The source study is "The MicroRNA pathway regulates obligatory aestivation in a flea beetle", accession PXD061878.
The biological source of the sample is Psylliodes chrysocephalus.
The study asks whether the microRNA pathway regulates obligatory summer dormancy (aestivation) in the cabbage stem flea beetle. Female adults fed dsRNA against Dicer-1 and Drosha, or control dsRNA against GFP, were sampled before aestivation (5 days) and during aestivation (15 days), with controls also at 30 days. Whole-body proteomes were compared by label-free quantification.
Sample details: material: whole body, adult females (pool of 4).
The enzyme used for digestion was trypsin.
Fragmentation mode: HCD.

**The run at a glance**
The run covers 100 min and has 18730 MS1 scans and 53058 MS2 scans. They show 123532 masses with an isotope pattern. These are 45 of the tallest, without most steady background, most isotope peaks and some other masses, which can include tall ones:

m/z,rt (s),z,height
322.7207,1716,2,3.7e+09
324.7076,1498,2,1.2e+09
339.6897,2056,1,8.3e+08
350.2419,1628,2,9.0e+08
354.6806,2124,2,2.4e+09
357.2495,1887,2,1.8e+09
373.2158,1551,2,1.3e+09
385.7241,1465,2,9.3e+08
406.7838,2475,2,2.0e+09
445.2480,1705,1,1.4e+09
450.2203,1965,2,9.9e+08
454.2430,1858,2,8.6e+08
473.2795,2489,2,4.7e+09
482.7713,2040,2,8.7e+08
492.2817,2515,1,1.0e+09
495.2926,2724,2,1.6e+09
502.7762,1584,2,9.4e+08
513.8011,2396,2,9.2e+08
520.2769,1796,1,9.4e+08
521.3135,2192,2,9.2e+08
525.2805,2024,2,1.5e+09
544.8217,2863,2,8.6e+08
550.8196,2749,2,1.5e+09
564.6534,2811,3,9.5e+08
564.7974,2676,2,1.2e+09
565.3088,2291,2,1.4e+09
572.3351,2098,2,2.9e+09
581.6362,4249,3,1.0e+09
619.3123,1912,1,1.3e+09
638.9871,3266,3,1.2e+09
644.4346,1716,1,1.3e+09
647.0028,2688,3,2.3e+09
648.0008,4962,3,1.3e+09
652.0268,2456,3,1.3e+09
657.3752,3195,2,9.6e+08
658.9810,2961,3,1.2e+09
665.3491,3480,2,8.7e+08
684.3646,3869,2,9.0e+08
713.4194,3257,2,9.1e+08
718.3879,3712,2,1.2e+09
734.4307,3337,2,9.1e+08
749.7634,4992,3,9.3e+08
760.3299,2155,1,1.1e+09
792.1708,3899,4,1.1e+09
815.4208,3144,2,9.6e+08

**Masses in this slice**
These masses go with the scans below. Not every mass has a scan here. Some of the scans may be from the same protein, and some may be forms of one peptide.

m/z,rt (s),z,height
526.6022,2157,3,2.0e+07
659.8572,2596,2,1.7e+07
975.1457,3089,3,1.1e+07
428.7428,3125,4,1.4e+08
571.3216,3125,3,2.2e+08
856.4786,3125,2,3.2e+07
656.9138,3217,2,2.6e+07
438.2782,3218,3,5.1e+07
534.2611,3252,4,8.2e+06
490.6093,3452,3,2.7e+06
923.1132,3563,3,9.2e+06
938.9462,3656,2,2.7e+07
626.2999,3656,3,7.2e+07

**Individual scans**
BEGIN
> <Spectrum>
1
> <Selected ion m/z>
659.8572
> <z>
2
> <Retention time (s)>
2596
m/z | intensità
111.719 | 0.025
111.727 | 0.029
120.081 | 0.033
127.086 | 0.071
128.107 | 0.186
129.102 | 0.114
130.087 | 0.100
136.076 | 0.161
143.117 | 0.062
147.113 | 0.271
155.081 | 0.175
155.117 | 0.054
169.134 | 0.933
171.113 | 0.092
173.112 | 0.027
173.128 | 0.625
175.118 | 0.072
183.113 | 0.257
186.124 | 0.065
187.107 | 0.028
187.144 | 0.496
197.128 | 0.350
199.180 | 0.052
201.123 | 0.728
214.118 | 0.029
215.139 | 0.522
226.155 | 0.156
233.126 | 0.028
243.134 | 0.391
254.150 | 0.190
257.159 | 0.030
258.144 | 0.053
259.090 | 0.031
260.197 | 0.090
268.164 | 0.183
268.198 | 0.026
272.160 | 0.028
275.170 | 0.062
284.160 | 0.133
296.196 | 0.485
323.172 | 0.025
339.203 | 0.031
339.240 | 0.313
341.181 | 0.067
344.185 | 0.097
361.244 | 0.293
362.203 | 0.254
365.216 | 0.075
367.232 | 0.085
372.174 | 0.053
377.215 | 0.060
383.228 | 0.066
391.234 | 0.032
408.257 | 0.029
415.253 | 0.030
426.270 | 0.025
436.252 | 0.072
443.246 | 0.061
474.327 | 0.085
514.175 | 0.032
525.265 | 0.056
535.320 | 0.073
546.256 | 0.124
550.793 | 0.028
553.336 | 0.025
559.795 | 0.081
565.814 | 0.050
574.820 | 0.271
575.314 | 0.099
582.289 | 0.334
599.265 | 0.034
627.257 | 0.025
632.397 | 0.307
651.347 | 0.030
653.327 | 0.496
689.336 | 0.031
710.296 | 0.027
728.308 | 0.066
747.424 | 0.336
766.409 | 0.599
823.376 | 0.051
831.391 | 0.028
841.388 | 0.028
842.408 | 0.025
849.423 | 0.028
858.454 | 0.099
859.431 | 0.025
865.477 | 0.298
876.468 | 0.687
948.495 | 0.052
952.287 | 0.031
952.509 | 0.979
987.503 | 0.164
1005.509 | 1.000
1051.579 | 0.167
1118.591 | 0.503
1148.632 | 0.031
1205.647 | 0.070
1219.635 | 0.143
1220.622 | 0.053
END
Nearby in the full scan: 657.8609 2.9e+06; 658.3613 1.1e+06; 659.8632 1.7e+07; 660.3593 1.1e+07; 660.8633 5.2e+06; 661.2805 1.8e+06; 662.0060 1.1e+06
Candidate peptides:
1) VTIEEDGTITIK (prob. 0.99)
From: Uncharacterized protein (PSYICH_LOCUS2143, A0A9P0CI49)
Explained peaks: y9 (1005.51); b2 (201.12); y8 (876.47); a2 (173.13); y10 (1118.59); b3-H2O (296.20); y7 (747.42); y6 (632.40); y3 (361.24); y1 (147.11); b2-H2O (183.11); internal-GTI-H2O (254.15); y9-H2O (987.50); y11 (1219.64); y1-H2O (129.10); y1-NH3 (130.09); y8-H2O (858.45); y2 (260.20); y4 (474.33); y10++ (559.80); b4 (443.25); internal-IEE (372.17); a4 (415.25); parent-NH3++ (651.35); y10-H2O++ (550.79); internal-GTI (272.16); y8-NH3 (859.43)
Probable co-eluting peptide: LGPVSVIAGYSQK (2+), giving b2 (171.11); b3 (268.16); y2 (275.17); y3 (362.20); b4 (367.23); y4 (525.27); b6 (553.34); y5 (582.29); y6 (653.33); y7 (766.41); y8 (865.48); y9 (952.51); y10 (1051.58); y11 (1148.63); y12 (1205.65)

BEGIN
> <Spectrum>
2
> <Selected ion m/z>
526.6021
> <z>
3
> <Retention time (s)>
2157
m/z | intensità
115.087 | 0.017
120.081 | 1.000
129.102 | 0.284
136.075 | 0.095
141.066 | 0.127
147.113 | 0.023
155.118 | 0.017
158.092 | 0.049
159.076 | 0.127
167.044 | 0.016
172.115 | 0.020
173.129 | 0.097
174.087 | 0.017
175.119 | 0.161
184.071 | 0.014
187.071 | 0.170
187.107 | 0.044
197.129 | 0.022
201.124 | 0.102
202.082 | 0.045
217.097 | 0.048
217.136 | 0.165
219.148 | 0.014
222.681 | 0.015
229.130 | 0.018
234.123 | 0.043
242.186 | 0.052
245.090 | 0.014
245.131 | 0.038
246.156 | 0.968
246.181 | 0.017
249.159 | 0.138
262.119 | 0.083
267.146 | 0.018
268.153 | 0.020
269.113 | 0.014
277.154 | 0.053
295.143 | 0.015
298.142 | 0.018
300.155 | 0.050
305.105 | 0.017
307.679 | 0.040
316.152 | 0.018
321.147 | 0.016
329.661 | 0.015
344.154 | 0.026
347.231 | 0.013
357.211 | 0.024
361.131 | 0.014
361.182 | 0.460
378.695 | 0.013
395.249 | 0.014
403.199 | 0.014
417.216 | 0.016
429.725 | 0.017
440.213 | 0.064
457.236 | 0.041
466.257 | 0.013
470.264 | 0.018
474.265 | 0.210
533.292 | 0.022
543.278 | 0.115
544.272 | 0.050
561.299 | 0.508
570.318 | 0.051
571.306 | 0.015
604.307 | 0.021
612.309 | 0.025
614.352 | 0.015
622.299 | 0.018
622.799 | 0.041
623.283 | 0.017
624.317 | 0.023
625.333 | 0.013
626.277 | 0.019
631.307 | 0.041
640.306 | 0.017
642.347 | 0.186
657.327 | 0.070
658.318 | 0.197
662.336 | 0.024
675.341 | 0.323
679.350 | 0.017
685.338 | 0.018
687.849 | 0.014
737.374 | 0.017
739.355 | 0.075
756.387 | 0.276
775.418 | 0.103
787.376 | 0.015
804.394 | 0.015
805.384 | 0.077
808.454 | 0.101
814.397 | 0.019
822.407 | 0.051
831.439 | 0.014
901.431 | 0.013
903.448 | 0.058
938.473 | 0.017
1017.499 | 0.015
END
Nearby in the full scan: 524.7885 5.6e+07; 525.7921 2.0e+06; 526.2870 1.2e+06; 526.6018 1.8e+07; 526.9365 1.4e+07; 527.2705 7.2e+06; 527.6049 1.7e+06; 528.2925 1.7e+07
Candidate peptides:
1) ADIKDVNFNSLDAR (prob. 0.99)
From: Uncharacterized protein (PSYICH_LOCUS2143, A0A9P0CI49)
Explained peaks: immonium F (120.08); y2 (246.16); y5 (561.30); y3 (361.18); y6 (675.34); b7 (756.39); y4 (474.27); y6-NH3 (658.32); b6 (642.35); b2 (187.07); y1 (175.12); a2 (159.08); b5 (543.28); internal-SL (201.12); internal-SL-CO (173.13); internal-NF (262.12); y7-NH3 (805.38); b7-NH3 (739.36); y6-H2O (657.33); b8 (903.45); internal-IK (242.19); y7 (822.41); b3 (300.16); y5-NH3 (544.27); y1-NH3 (158.09); internal-NS (202.08); internal-NF-CO (234.12); y11-NH3++ (631.31); y4-NH3 (457.24); y3-NH3 (344.15); internal-DIK (357.21); y2-NH3 (229.13); internal-SLD (316.15); internal-NS-CO (174.09); b9 (1017.50); y6-NH3++ (329.66); y7-H2O (804.39); a6 (614.35); y7-NH3++ (403.20); internal-NS-H2O (184.07); y12-NH3++ (687.85); b7++ (378.70)

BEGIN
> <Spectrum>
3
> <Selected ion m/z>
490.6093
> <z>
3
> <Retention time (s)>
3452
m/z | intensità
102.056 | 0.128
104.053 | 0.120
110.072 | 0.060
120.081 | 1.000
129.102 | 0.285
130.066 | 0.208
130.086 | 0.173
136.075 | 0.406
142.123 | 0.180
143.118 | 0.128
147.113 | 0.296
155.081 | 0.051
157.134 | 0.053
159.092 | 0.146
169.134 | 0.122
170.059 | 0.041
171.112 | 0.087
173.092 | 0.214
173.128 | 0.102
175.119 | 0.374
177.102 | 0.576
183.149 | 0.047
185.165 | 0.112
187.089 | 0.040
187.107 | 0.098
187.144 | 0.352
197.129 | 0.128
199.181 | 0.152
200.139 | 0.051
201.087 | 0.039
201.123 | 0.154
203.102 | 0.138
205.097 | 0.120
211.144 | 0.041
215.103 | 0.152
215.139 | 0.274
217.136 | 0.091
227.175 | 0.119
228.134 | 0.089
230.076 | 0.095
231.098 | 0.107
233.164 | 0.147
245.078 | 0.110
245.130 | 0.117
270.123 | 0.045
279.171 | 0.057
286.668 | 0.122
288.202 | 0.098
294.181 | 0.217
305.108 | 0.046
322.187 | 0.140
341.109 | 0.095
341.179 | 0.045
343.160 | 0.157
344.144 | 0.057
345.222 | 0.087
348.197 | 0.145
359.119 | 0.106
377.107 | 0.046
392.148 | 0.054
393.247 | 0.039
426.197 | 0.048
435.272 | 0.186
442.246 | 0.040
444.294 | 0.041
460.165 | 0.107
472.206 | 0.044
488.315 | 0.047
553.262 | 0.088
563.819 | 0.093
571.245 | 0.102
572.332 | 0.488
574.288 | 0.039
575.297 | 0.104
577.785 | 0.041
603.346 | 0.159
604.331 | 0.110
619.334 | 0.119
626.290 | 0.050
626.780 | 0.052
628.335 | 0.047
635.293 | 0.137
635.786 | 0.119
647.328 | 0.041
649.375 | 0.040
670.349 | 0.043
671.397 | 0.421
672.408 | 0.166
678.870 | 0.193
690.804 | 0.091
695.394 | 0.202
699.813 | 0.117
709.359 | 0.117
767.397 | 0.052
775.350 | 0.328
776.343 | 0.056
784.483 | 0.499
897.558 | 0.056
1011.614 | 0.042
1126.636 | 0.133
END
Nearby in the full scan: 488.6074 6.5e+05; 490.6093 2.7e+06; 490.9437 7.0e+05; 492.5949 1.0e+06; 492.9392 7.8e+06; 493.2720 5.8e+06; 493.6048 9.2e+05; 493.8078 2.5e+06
Candidate peptides:
1) ITQ(+0.98)DNILVHIFR (prob. 0.98)
From: Uncharacterized protein (PSYICH_LOCUS2143, A0A9P0CI49)
Explained peaks: immonium F (120.08); y6 (784.48); y4 (572.33); y5 (671.40); y1 (175.12); a2 (187.14); b2 (215.14); y11++ (678.87); y3 (435.27); internal-DNI (343.16); y2 (322.19); y9 (1126.64); b2-H2O (197.13); y4++ (286.67); y10-H2O++ (619.33); internal-TQ(+0.98)DN (460.17); internal-Q(+0.98)DN (359.12); y9++ (563.82); immonium H (110.07); y7 (897.56); y10++ (628.34); internal-Q(+0.98)DNI (472.21); y11-NH3++ (670.35); y8 (1011.61)

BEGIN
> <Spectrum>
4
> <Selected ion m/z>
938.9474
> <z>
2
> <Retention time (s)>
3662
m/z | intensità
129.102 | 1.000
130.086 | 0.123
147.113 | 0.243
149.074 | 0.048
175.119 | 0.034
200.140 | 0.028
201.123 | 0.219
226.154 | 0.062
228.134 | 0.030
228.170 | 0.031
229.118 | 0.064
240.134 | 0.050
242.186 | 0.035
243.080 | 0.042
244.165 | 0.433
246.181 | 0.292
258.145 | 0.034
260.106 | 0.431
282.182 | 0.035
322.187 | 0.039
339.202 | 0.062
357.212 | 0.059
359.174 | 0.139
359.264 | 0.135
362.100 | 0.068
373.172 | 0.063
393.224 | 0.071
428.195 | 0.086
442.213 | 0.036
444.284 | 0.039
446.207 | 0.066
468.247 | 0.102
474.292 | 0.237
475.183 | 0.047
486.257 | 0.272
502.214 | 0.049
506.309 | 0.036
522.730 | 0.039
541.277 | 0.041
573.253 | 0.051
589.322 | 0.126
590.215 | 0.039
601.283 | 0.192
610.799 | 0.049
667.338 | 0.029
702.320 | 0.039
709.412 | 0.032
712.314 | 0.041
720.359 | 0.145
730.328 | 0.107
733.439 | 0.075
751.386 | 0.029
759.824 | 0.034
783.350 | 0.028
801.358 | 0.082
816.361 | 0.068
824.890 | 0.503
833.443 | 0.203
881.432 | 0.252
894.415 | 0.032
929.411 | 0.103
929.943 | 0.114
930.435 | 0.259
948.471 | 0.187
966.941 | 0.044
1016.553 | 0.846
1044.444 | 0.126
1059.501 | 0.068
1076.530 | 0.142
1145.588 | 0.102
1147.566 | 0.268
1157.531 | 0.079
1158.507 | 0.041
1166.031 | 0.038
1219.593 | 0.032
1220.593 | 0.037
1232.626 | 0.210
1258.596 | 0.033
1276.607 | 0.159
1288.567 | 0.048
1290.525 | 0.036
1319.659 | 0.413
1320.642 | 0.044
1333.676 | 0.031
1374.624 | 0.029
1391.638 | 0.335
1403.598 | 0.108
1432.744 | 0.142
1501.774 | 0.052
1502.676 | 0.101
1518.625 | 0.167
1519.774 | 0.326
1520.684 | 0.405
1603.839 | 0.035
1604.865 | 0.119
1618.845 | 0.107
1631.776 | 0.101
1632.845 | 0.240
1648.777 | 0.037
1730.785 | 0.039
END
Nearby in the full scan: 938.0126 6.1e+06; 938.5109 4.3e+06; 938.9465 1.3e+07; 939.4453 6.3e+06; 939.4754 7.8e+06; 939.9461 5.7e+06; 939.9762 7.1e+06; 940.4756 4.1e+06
Candidate peptides:
1) DLKEDEAQDLMDDIVK (prob. 0.99)
From: Uncharacterized protein (PSYICH_LOCUS2143, A0A9P0CI49)
Explained peaks: y1-H2O (129.10); y14++ (824.89); y13 (1520.68); y12 (1391.64); y2 (246.18); b4 (486.26); y10 (1147.57); parent-NH3++ (930.44); y15++ (881.43); y1 (147.11); y4 (474.29); a2 (201.12); y7 (833.44); b5 (601.28); y8 (948.47); b13 (1518.63); y11 (1276.61); y6 (720.36); y9 (1076.53); y3 (359.26); y5 (589.32); b9 (1044.44); y1-NH3 (130.09); parent-H2O++ (929.94); b12 (1403.60); b6 (730.33); b8 (929.41); b4-H2O (468.25); y13-H2O (1502.68); b7 (801.36); b10 (1157.53); y9-NH3 (1059.50); b14++ (816.36); internal-MDD (362.10); b2 (229.12); internal-KED (373.17); b3-H2O (339.20); b3 (357.21); internal-KE-H2O (240.13); internal-KEDE (502.21); b11 (1288.57); internal-DLMD (475.18); b6-H2O (712.31); b15 (1730.79); b9++ (522.73); y14 (1648.78); internal-LK (242.19); b13++ (759.82); internal-KE (258.15); y11-H2O (1258.60); y2-H2O (228.17); y12-NH3 (1374.62); b7-H2O (783.35)
Probable co-eluting peptide: MQVSLSSEPGEGGIIAFR (2+), giving y1 (175.12); b2 (260.11); y2 (322.19); b3 (359.17); y3 (393.22); b4 (446.21); y4 (506.31); y7 (733.44); y10 (1016.55); y11 (1145.59); y12 (1232.63); y13 (1319.66); y14 (1432.74); y15 (1519.77); y16 (1618.85)

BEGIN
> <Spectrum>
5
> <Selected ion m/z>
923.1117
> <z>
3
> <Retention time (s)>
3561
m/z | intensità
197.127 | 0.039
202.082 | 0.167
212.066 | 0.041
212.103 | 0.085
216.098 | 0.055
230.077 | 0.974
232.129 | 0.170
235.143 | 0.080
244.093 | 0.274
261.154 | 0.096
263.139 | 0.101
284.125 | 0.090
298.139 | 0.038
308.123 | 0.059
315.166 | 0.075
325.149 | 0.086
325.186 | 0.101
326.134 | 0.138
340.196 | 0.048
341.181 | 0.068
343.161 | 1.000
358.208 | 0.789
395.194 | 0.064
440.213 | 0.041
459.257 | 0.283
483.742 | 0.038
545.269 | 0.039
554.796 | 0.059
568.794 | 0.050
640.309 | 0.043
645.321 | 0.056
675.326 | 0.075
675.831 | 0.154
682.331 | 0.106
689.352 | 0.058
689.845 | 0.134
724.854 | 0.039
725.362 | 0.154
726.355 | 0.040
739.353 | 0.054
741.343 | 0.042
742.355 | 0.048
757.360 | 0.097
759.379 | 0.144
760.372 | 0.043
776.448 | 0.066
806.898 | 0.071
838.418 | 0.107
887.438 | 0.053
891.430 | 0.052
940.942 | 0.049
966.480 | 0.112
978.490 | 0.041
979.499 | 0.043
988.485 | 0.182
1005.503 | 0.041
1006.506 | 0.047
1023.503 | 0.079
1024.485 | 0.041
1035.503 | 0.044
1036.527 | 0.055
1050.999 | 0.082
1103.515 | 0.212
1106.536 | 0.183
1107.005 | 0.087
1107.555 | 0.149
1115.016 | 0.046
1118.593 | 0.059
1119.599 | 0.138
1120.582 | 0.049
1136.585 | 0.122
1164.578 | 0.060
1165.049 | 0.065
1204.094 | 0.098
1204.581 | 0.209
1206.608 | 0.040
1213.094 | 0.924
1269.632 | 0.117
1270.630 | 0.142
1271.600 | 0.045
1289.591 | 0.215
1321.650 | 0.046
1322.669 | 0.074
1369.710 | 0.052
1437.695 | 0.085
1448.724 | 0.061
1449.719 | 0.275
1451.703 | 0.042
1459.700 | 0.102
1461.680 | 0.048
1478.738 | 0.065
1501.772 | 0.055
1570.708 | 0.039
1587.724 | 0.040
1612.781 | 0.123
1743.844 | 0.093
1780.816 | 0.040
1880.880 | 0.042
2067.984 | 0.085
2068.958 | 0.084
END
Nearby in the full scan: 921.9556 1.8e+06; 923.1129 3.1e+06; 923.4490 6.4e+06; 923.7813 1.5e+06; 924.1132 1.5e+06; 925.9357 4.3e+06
Candidate peptides:
1) NDLPVQGYHGVQGLWDTQNWTPNK (prob. 0.99)
From: Uncharacterized protein (PSYICH_LOCUS2143, A0A9P0CI49)
Explained peaks: b3 (343.16); b2 (230.08); y21++ (1213.09); y3 (358.21); y4 (459.26); y10 (1289.59); y9 (1103.52); y21-NH3++ (1204.58); y8 (988.49); a2 (202.08); y6 (759.38); b3-NH3 (326.13); y22++ (1269.63); internal-PVQGYH (682.33); y12 (1459.70); internal-PVQ (325.19); y21-H2O++ (1204.09); y2 (261.15); y15 (1743.84); b3-H2O (325.15); internal-PN (212.10); y18++ (1051.00); a3 (315.17); y3-NH3 (341.18); b14 (1478.74); b17++ (940.94); y3-H2O (340.20); y6-NH3 (742.36); y19++ (1115.02); b17 (1880.88); b2-H2O (212.07); b4 (440.21); b9 (1024.49); internal-PVQGY (545.27); internal-PV (197.13)

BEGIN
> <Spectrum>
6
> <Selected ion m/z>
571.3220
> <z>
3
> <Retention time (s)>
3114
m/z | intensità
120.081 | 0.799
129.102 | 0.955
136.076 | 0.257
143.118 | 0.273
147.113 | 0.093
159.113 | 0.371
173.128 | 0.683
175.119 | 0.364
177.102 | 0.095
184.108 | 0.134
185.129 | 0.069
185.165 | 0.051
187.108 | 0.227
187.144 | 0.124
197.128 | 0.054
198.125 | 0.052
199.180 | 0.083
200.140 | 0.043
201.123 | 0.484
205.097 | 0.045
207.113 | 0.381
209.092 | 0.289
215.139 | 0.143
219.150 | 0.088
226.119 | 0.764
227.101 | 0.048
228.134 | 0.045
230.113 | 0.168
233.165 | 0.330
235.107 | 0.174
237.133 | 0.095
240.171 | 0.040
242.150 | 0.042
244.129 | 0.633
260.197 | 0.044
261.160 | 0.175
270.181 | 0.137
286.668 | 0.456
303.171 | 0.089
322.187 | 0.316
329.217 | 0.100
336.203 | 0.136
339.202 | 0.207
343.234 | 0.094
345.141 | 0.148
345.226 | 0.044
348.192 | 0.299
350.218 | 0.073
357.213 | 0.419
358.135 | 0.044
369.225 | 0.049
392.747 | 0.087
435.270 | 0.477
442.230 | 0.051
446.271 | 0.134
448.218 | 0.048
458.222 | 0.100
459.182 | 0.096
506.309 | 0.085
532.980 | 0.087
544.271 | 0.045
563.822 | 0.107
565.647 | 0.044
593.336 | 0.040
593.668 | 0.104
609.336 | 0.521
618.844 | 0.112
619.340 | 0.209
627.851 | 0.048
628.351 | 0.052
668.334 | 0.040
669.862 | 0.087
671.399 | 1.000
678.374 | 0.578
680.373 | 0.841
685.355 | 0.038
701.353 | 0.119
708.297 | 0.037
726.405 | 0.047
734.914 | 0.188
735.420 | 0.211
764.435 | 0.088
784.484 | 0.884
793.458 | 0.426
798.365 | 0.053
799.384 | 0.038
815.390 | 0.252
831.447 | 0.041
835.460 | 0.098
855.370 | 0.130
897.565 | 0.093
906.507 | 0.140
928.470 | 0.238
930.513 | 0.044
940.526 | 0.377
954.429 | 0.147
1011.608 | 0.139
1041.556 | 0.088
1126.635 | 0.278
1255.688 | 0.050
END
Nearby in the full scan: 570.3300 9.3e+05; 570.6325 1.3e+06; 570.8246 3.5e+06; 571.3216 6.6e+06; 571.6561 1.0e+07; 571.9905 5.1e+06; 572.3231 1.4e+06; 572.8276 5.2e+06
Compared with scan 3, the neutral mass is about 242.14 Da heavier. Recurring here: scan 3's y3, y4++, y5, y6, y7, y8, y9 and y9++.
Candidate peptides:
1) DKITQDNILVHIFR (prob. 0.99)
From: Uncharacterized protein (PSYICH_LOCUS2143, A0A9P0CI49)
Explained peaks: y5 (671.40); y6 (784.48); immonium F (120.08); b2-H2O (226.12); b2 (244.13); y11++ (678.37); y3 (435.27); y4++ (286.67); b3 (357.21); y1 (175.12); internal-IF-CO (233.17); y2 (322.19); y9 (1126.64); b7 (815.39); b8 (928.47); y12++ isotope (735.42); y10-NH3++ (619.34); b3-H2O (339.20); y12++ (734.91); internal-IF (261.16); internal-TQ (230.11); internal-TQD (345.14); internal-IT (215.14); y8 (1011.61); y5++ (336.20); internal-IT-CO (187.14); y10-H2O++ (618.84); y9++ (563.82); a3 (329.22); internal-ITQD (458.22); internal-TQDN (459.18); internal-VH (237.13); internal-KIT (343.23); y7 (897.57); b9 (1041.56); y11-NH3++ (669.86); y6++ (392.75); y13+++ (532.98); y8++ (506.31); internal-LVH (350.22); internal-IT-H2O (197.13); b7-NH3 (798.37); y10++ isotope (628.35); y10++ (627.85); b2-NH3 (227.10); y12-NH3++ (726.41); internal-NI (228.13); parent-NH3+++ (565.65); internal-QDN (358.14); internal-NI-CO (200.14)

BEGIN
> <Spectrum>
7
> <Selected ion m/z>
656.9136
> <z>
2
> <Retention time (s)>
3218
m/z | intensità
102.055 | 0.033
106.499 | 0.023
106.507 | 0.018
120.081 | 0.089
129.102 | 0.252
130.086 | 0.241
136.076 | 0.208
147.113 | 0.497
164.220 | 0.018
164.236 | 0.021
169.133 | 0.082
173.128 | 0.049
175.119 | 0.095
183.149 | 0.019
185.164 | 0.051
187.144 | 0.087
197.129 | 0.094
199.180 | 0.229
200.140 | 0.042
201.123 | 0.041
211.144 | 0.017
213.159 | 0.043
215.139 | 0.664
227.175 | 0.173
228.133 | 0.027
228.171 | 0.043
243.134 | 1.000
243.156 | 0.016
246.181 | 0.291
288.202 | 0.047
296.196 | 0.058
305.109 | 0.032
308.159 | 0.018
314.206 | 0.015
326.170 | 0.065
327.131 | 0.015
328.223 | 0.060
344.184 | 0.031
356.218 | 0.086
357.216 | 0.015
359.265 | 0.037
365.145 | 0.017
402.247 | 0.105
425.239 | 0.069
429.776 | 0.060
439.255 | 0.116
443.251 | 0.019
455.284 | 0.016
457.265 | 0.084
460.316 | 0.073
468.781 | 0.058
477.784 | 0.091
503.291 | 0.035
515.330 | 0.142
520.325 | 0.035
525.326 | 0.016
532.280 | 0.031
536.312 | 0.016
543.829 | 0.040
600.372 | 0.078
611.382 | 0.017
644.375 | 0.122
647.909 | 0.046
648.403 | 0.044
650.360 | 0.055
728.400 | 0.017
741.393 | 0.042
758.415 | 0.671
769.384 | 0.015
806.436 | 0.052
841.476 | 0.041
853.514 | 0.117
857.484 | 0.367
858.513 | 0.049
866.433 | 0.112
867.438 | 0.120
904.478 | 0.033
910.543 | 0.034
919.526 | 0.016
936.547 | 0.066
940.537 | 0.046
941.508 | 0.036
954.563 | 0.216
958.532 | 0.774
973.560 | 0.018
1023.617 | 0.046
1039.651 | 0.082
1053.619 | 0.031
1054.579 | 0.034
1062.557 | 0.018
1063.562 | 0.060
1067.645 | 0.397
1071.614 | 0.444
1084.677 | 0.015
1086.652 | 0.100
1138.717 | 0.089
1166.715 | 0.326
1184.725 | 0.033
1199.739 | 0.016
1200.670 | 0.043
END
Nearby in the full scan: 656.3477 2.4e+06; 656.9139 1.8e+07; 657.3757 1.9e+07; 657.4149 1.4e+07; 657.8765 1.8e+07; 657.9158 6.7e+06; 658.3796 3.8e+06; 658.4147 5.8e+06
Candidate peptides:
1) ILLDRIETLVK (prob. 0.99)
From: Uncharacterized protein (PSYICH_LOCUS2143, A0A9P0CI49)
Explained peaks: y1 (147.11); b9 (1067.65); b10 (1166.72); y2 (246.18); y1-H2O (129.10); y1-NH3 (130.09); a2 (199.18); b8 (954.56); b2 (227.18); b7 (853.51); y9 (1086.65); b8++ (477.78); a10 (1138.72); a9 (1039.65); y10++ (600.37); y4 (460.32); b8-H2O (936.55); internal-IET-H2O (326.17); y7++ (429.78); internal-TLV-H2O (296.20); b8-H2O++ (468.78); parent-H2O++ (647.91); parent-NH3++ (648.40); y2-H2O (228.17); y9++ (543.83); y3 (359.27); immonium E (102.06); internal-IET (344.18); internal-ETLV (443.25); y8 (973.56); b5 (611.38); y10 (1199.74); b9-H2O++ (525.33); b4 (455.28); internal-TLV (314.21)
Probable co-eluting peptide: LEITVNELNIR (2+), giving y1 (175.12); b2 (243.13); y2 (288.20); b3 (356.22); y3 (402.25); b4 (457.27); y4 (515.33); y5 (644.38); y6 (758.42); y7 (857.48); y8 (958.53); y9 (1071.61)

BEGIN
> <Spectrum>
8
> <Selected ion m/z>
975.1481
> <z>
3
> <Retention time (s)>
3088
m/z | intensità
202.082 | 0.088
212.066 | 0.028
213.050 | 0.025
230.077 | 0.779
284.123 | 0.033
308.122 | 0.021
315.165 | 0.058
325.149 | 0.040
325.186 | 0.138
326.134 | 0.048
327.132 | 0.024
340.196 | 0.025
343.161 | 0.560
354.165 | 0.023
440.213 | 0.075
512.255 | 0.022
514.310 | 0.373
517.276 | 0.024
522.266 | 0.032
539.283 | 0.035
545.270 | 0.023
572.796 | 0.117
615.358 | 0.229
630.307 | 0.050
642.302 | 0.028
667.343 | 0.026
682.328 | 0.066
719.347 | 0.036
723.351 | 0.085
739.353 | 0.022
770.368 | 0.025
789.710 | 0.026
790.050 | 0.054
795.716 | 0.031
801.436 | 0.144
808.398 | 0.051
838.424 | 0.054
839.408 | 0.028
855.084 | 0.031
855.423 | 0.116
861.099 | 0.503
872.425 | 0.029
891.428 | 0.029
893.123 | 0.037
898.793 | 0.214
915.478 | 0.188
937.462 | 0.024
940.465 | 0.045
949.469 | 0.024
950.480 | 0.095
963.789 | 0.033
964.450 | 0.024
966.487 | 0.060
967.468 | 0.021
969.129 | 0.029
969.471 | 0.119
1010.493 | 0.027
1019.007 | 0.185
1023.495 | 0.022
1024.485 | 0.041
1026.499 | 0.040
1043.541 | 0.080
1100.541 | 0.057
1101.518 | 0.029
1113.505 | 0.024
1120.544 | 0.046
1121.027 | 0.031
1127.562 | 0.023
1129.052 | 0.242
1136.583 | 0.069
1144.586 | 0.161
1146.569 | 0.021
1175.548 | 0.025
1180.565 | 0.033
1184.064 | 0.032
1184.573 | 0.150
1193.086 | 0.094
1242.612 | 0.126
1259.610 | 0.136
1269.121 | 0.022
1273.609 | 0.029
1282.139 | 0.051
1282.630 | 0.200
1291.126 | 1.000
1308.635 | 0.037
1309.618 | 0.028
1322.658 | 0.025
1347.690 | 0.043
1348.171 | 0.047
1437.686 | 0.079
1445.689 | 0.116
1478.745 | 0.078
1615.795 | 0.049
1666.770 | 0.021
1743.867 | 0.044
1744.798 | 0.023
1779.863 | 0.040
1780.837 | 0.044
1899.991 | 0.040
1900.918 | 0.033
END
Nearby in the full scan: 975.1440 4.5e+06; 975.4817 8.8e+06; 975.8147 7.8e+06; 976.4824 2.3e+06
Relative to scan 5, the neutral mass is about 156.11 Da heavier. Recurring here: scan 5's b2, b3, b4, b9 and b14. Moved by the same mass: that scan's y3 to 514.31 (y4 here), y4 to 615.36 (y5 here), y6 to 915.48 (y7 here), y8 to 1144.59 (y9 here), y9 to 1259.61 (y10 here).
Candidate peptides:
1) NDLPVQGYHGVQGLWDTQNWTPNKR (prob. 0.99)
From: Uncharacterized protein (PSYICH_LOCUS2143, A0A9P0CI49)
Explained peaks: y22++ (1291.13); b2 (230.08); b3 (343.16); y22+++ (861.10); y4 (514.31); y19++ (1129.05); y5 (615.36); y23+++ (898.79); y22-NH3++ (1282.63); y7 (915.48); y17++ (1019.01); y9 (1144.59); y20-NH3++ (1184.57); y6 (801.44); internal-PVQ (325.19); y10 (1259.61); y21++ (1242.61); parent-NH3+++ (969.47); y9++ (572.80); y11 (1445.69); y16++ (950.48); y20++ (1193.09); a2 (202.08); y11++ (723.35); y8 (1043.54); b14 (1478.75); b4 (440.21); internal-PVQGYH (682.33); a3 (315.17); y18++ (1100.54); y22-H2O++ (1282.14); y13++ (808.40); y10++ (630.31); y13 (1615.80); b3-NH3 (326.13); y19-NH3++ (1120.54); y14 (1743.87); y23++ (1347.69); b9 (1024.49); b3-H2O (325.15); b16 (1779.86); y8-NH3 (1026.50); b12 (1308.64); b5 (539.28); b11 (1180.57); y20-H2O++ (1184.06); y8++ (522.27); y14++ (872.43); b2-H2O (212.07); y17-NH3++ (1010.49); b6 (667.34); internal-PNK (340.20); b2-NH3 (213.05); y9-NH3 (1127.56); internal-PVQGY (545.27)

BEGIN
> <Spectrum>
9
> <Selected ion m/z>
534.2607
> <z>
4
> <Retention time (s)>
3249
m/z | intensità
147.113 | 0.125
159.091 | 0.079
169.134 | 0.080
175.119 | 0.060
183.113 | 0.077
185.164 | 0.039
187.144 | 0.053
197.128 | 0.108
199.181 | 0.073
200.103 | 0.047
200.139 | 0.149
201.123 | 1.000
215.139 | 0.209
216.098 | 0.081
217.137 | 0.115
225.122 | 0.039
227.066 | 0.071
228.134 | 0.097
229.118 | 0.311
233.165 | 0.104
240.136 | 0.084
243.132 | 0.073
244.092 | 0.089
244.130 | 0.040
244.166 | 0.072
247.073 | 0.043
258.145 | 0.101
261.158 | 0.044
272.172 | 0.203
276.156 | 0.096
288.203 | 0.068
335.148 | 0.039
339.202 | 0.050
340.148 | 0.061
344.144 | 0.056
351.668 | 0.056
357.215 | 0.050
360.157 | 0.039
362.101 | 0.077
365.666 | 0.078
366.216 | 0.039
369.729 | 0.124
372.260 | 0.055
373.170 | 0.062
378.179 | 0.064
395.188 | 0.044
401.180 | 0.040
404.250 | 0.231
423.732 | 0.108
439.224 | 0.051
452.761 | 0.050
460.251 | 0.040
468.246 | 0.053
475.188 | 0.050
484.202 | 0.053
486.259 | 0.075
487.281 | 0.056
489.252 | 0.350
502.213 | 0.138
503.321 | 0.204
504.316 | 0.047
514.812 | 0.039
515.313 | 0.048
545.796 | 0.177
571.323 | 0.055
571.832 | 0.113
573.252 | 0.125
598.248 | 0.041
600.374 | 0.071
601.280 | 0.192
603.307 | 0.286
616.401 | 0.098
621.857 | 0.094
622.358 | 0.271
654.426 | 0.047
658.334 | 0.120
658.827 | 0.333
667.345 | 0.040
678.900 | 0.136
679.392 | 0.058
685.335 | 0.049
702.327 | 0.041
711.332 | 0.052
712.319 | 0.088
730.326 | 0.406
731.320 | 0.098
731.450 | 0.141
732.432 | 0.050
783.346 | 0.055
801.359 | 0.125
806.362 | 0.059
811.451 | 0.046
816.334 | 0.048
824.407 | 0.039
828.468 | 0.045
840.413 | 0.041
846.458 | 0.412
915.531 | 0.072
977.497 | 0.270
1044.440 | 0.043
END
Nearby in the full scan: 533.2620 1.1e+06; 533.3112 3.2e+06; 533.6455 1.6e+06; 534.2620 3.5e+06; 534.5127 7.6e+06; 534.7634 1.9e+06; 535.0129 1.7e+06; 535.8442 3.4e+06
Compared with scan 4, the neutral mass is about 257.13 Da heavier. Shared peaks include scan 4's b2, b3, b4, b5, b6, b7, b9 and y1. Moved by the same mass: scan 4's y2 to 503.32 (y4 here), y3 to 616.40 (y5 here), y5 to 846.46 (y7 here), y6 to 977.50 (y8 here).
Candidate peptides:
1) DLKEDEAQDLMDDIVKEK (prob. 0.99)
From: Uncharacterized protein (PSYICH_LOCUS2143, A0A9P0CI49)
Explained peaks: a2 (201.12); y7 (846.46); b6 (730.33); y8++ (489.25); y11-NH3++ (658.83); b2 (229.12); y10++ (603.31); y8 (977.50); y3 (404.25); y4 (503.32); b5 (601.28); y9++ (545.80); internal-KEDE (502.21); b7 (801.36); y1 (147.11); y11-H2O++ (658.33); y7++ (423.73); y2-H2O (258.15); y5 (616.40); y2 (276.16); internal-QD (244.09); b6-H2O (712.32); internal-QD-CO (216.10); b6++ (365.67); internal-MDD (362.10); b4 (486.26); internal-KED (373.17); internal-DDI (344.14); b7-H2O (783.35); b4-H2O (468.25); internal-DLMD (475.19); b3 (357.22); b3-H2O (339.20); internal-AQ (200.10); b9 (1044.44); internal-MD (247.07); a6 (702.33); b7++ (401.18); y11++ (667.35); internal-DLM (360.16); y6++ (366.22)

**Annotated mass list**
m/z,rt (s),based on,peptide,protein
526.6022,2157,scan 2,ADIKDVNFNSLDAR,Uncharacterized protein (A0A9P0CI49)
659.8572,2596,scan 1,VTIEEDGTITIK,Uncharacterized protein (A0A9P0CI49)
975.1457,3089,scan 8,NDLPVQGYHGVQGLWDTQNWTPNKR,Uncharacterized protein (A0A9P0CI49)
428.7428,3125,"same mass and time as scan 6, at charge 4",DKITQDNILVHIFR,Uncharacterized protein (A0A9P0CI49)
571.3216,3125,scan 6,DKITQDNILVHIFR,Uncharacterized protein (A0A9P0CI49)
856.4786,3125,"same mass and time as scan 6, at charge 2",DKITQDNILVHIFR,Uncharacterized protein (A0A9P0CI49)
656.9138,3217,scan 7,ILLDRIETLVK,Uncharacterized protein (A0A9P0CI49)
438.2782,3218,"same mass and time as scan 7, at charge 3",ILLDRIETLVK,Uncharacterized protein (A0A9P0CI49)
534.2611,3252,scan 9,DLKEDEAQDLMDDIVKEK,Uncharacterized protein (A0A9P0CI49)
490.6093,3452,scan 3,ITQ(+0.98)DNILVHIFR,Uncharacterized protein (A0A9P0CI49)
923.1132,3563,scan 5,NDLPVQGYHGVQGLWDTQNWTPNK,Uncharacterized protein (A0A9P0CI49)
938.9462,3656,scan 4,DLKEDEAQDLMDDIVK,Uncharacterized protein (A0A9P0CI49)
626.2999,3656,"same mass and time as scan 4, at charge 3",DLKEDEAQDLMDDIVK,Uncharacterized protein (A0A9P0CI49)

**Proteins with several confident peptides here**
- Scans 1, 2, 3, 4, 5, 6, 7, 8 and 9: 9 peptides of Uncharacterized protein (PSYICH_LOCUS2143, A0A9P0CI49). These scans cover residues 24-35, 74-87, 95-108, 121-131, 154-171 and 206-230 of its 372 residues.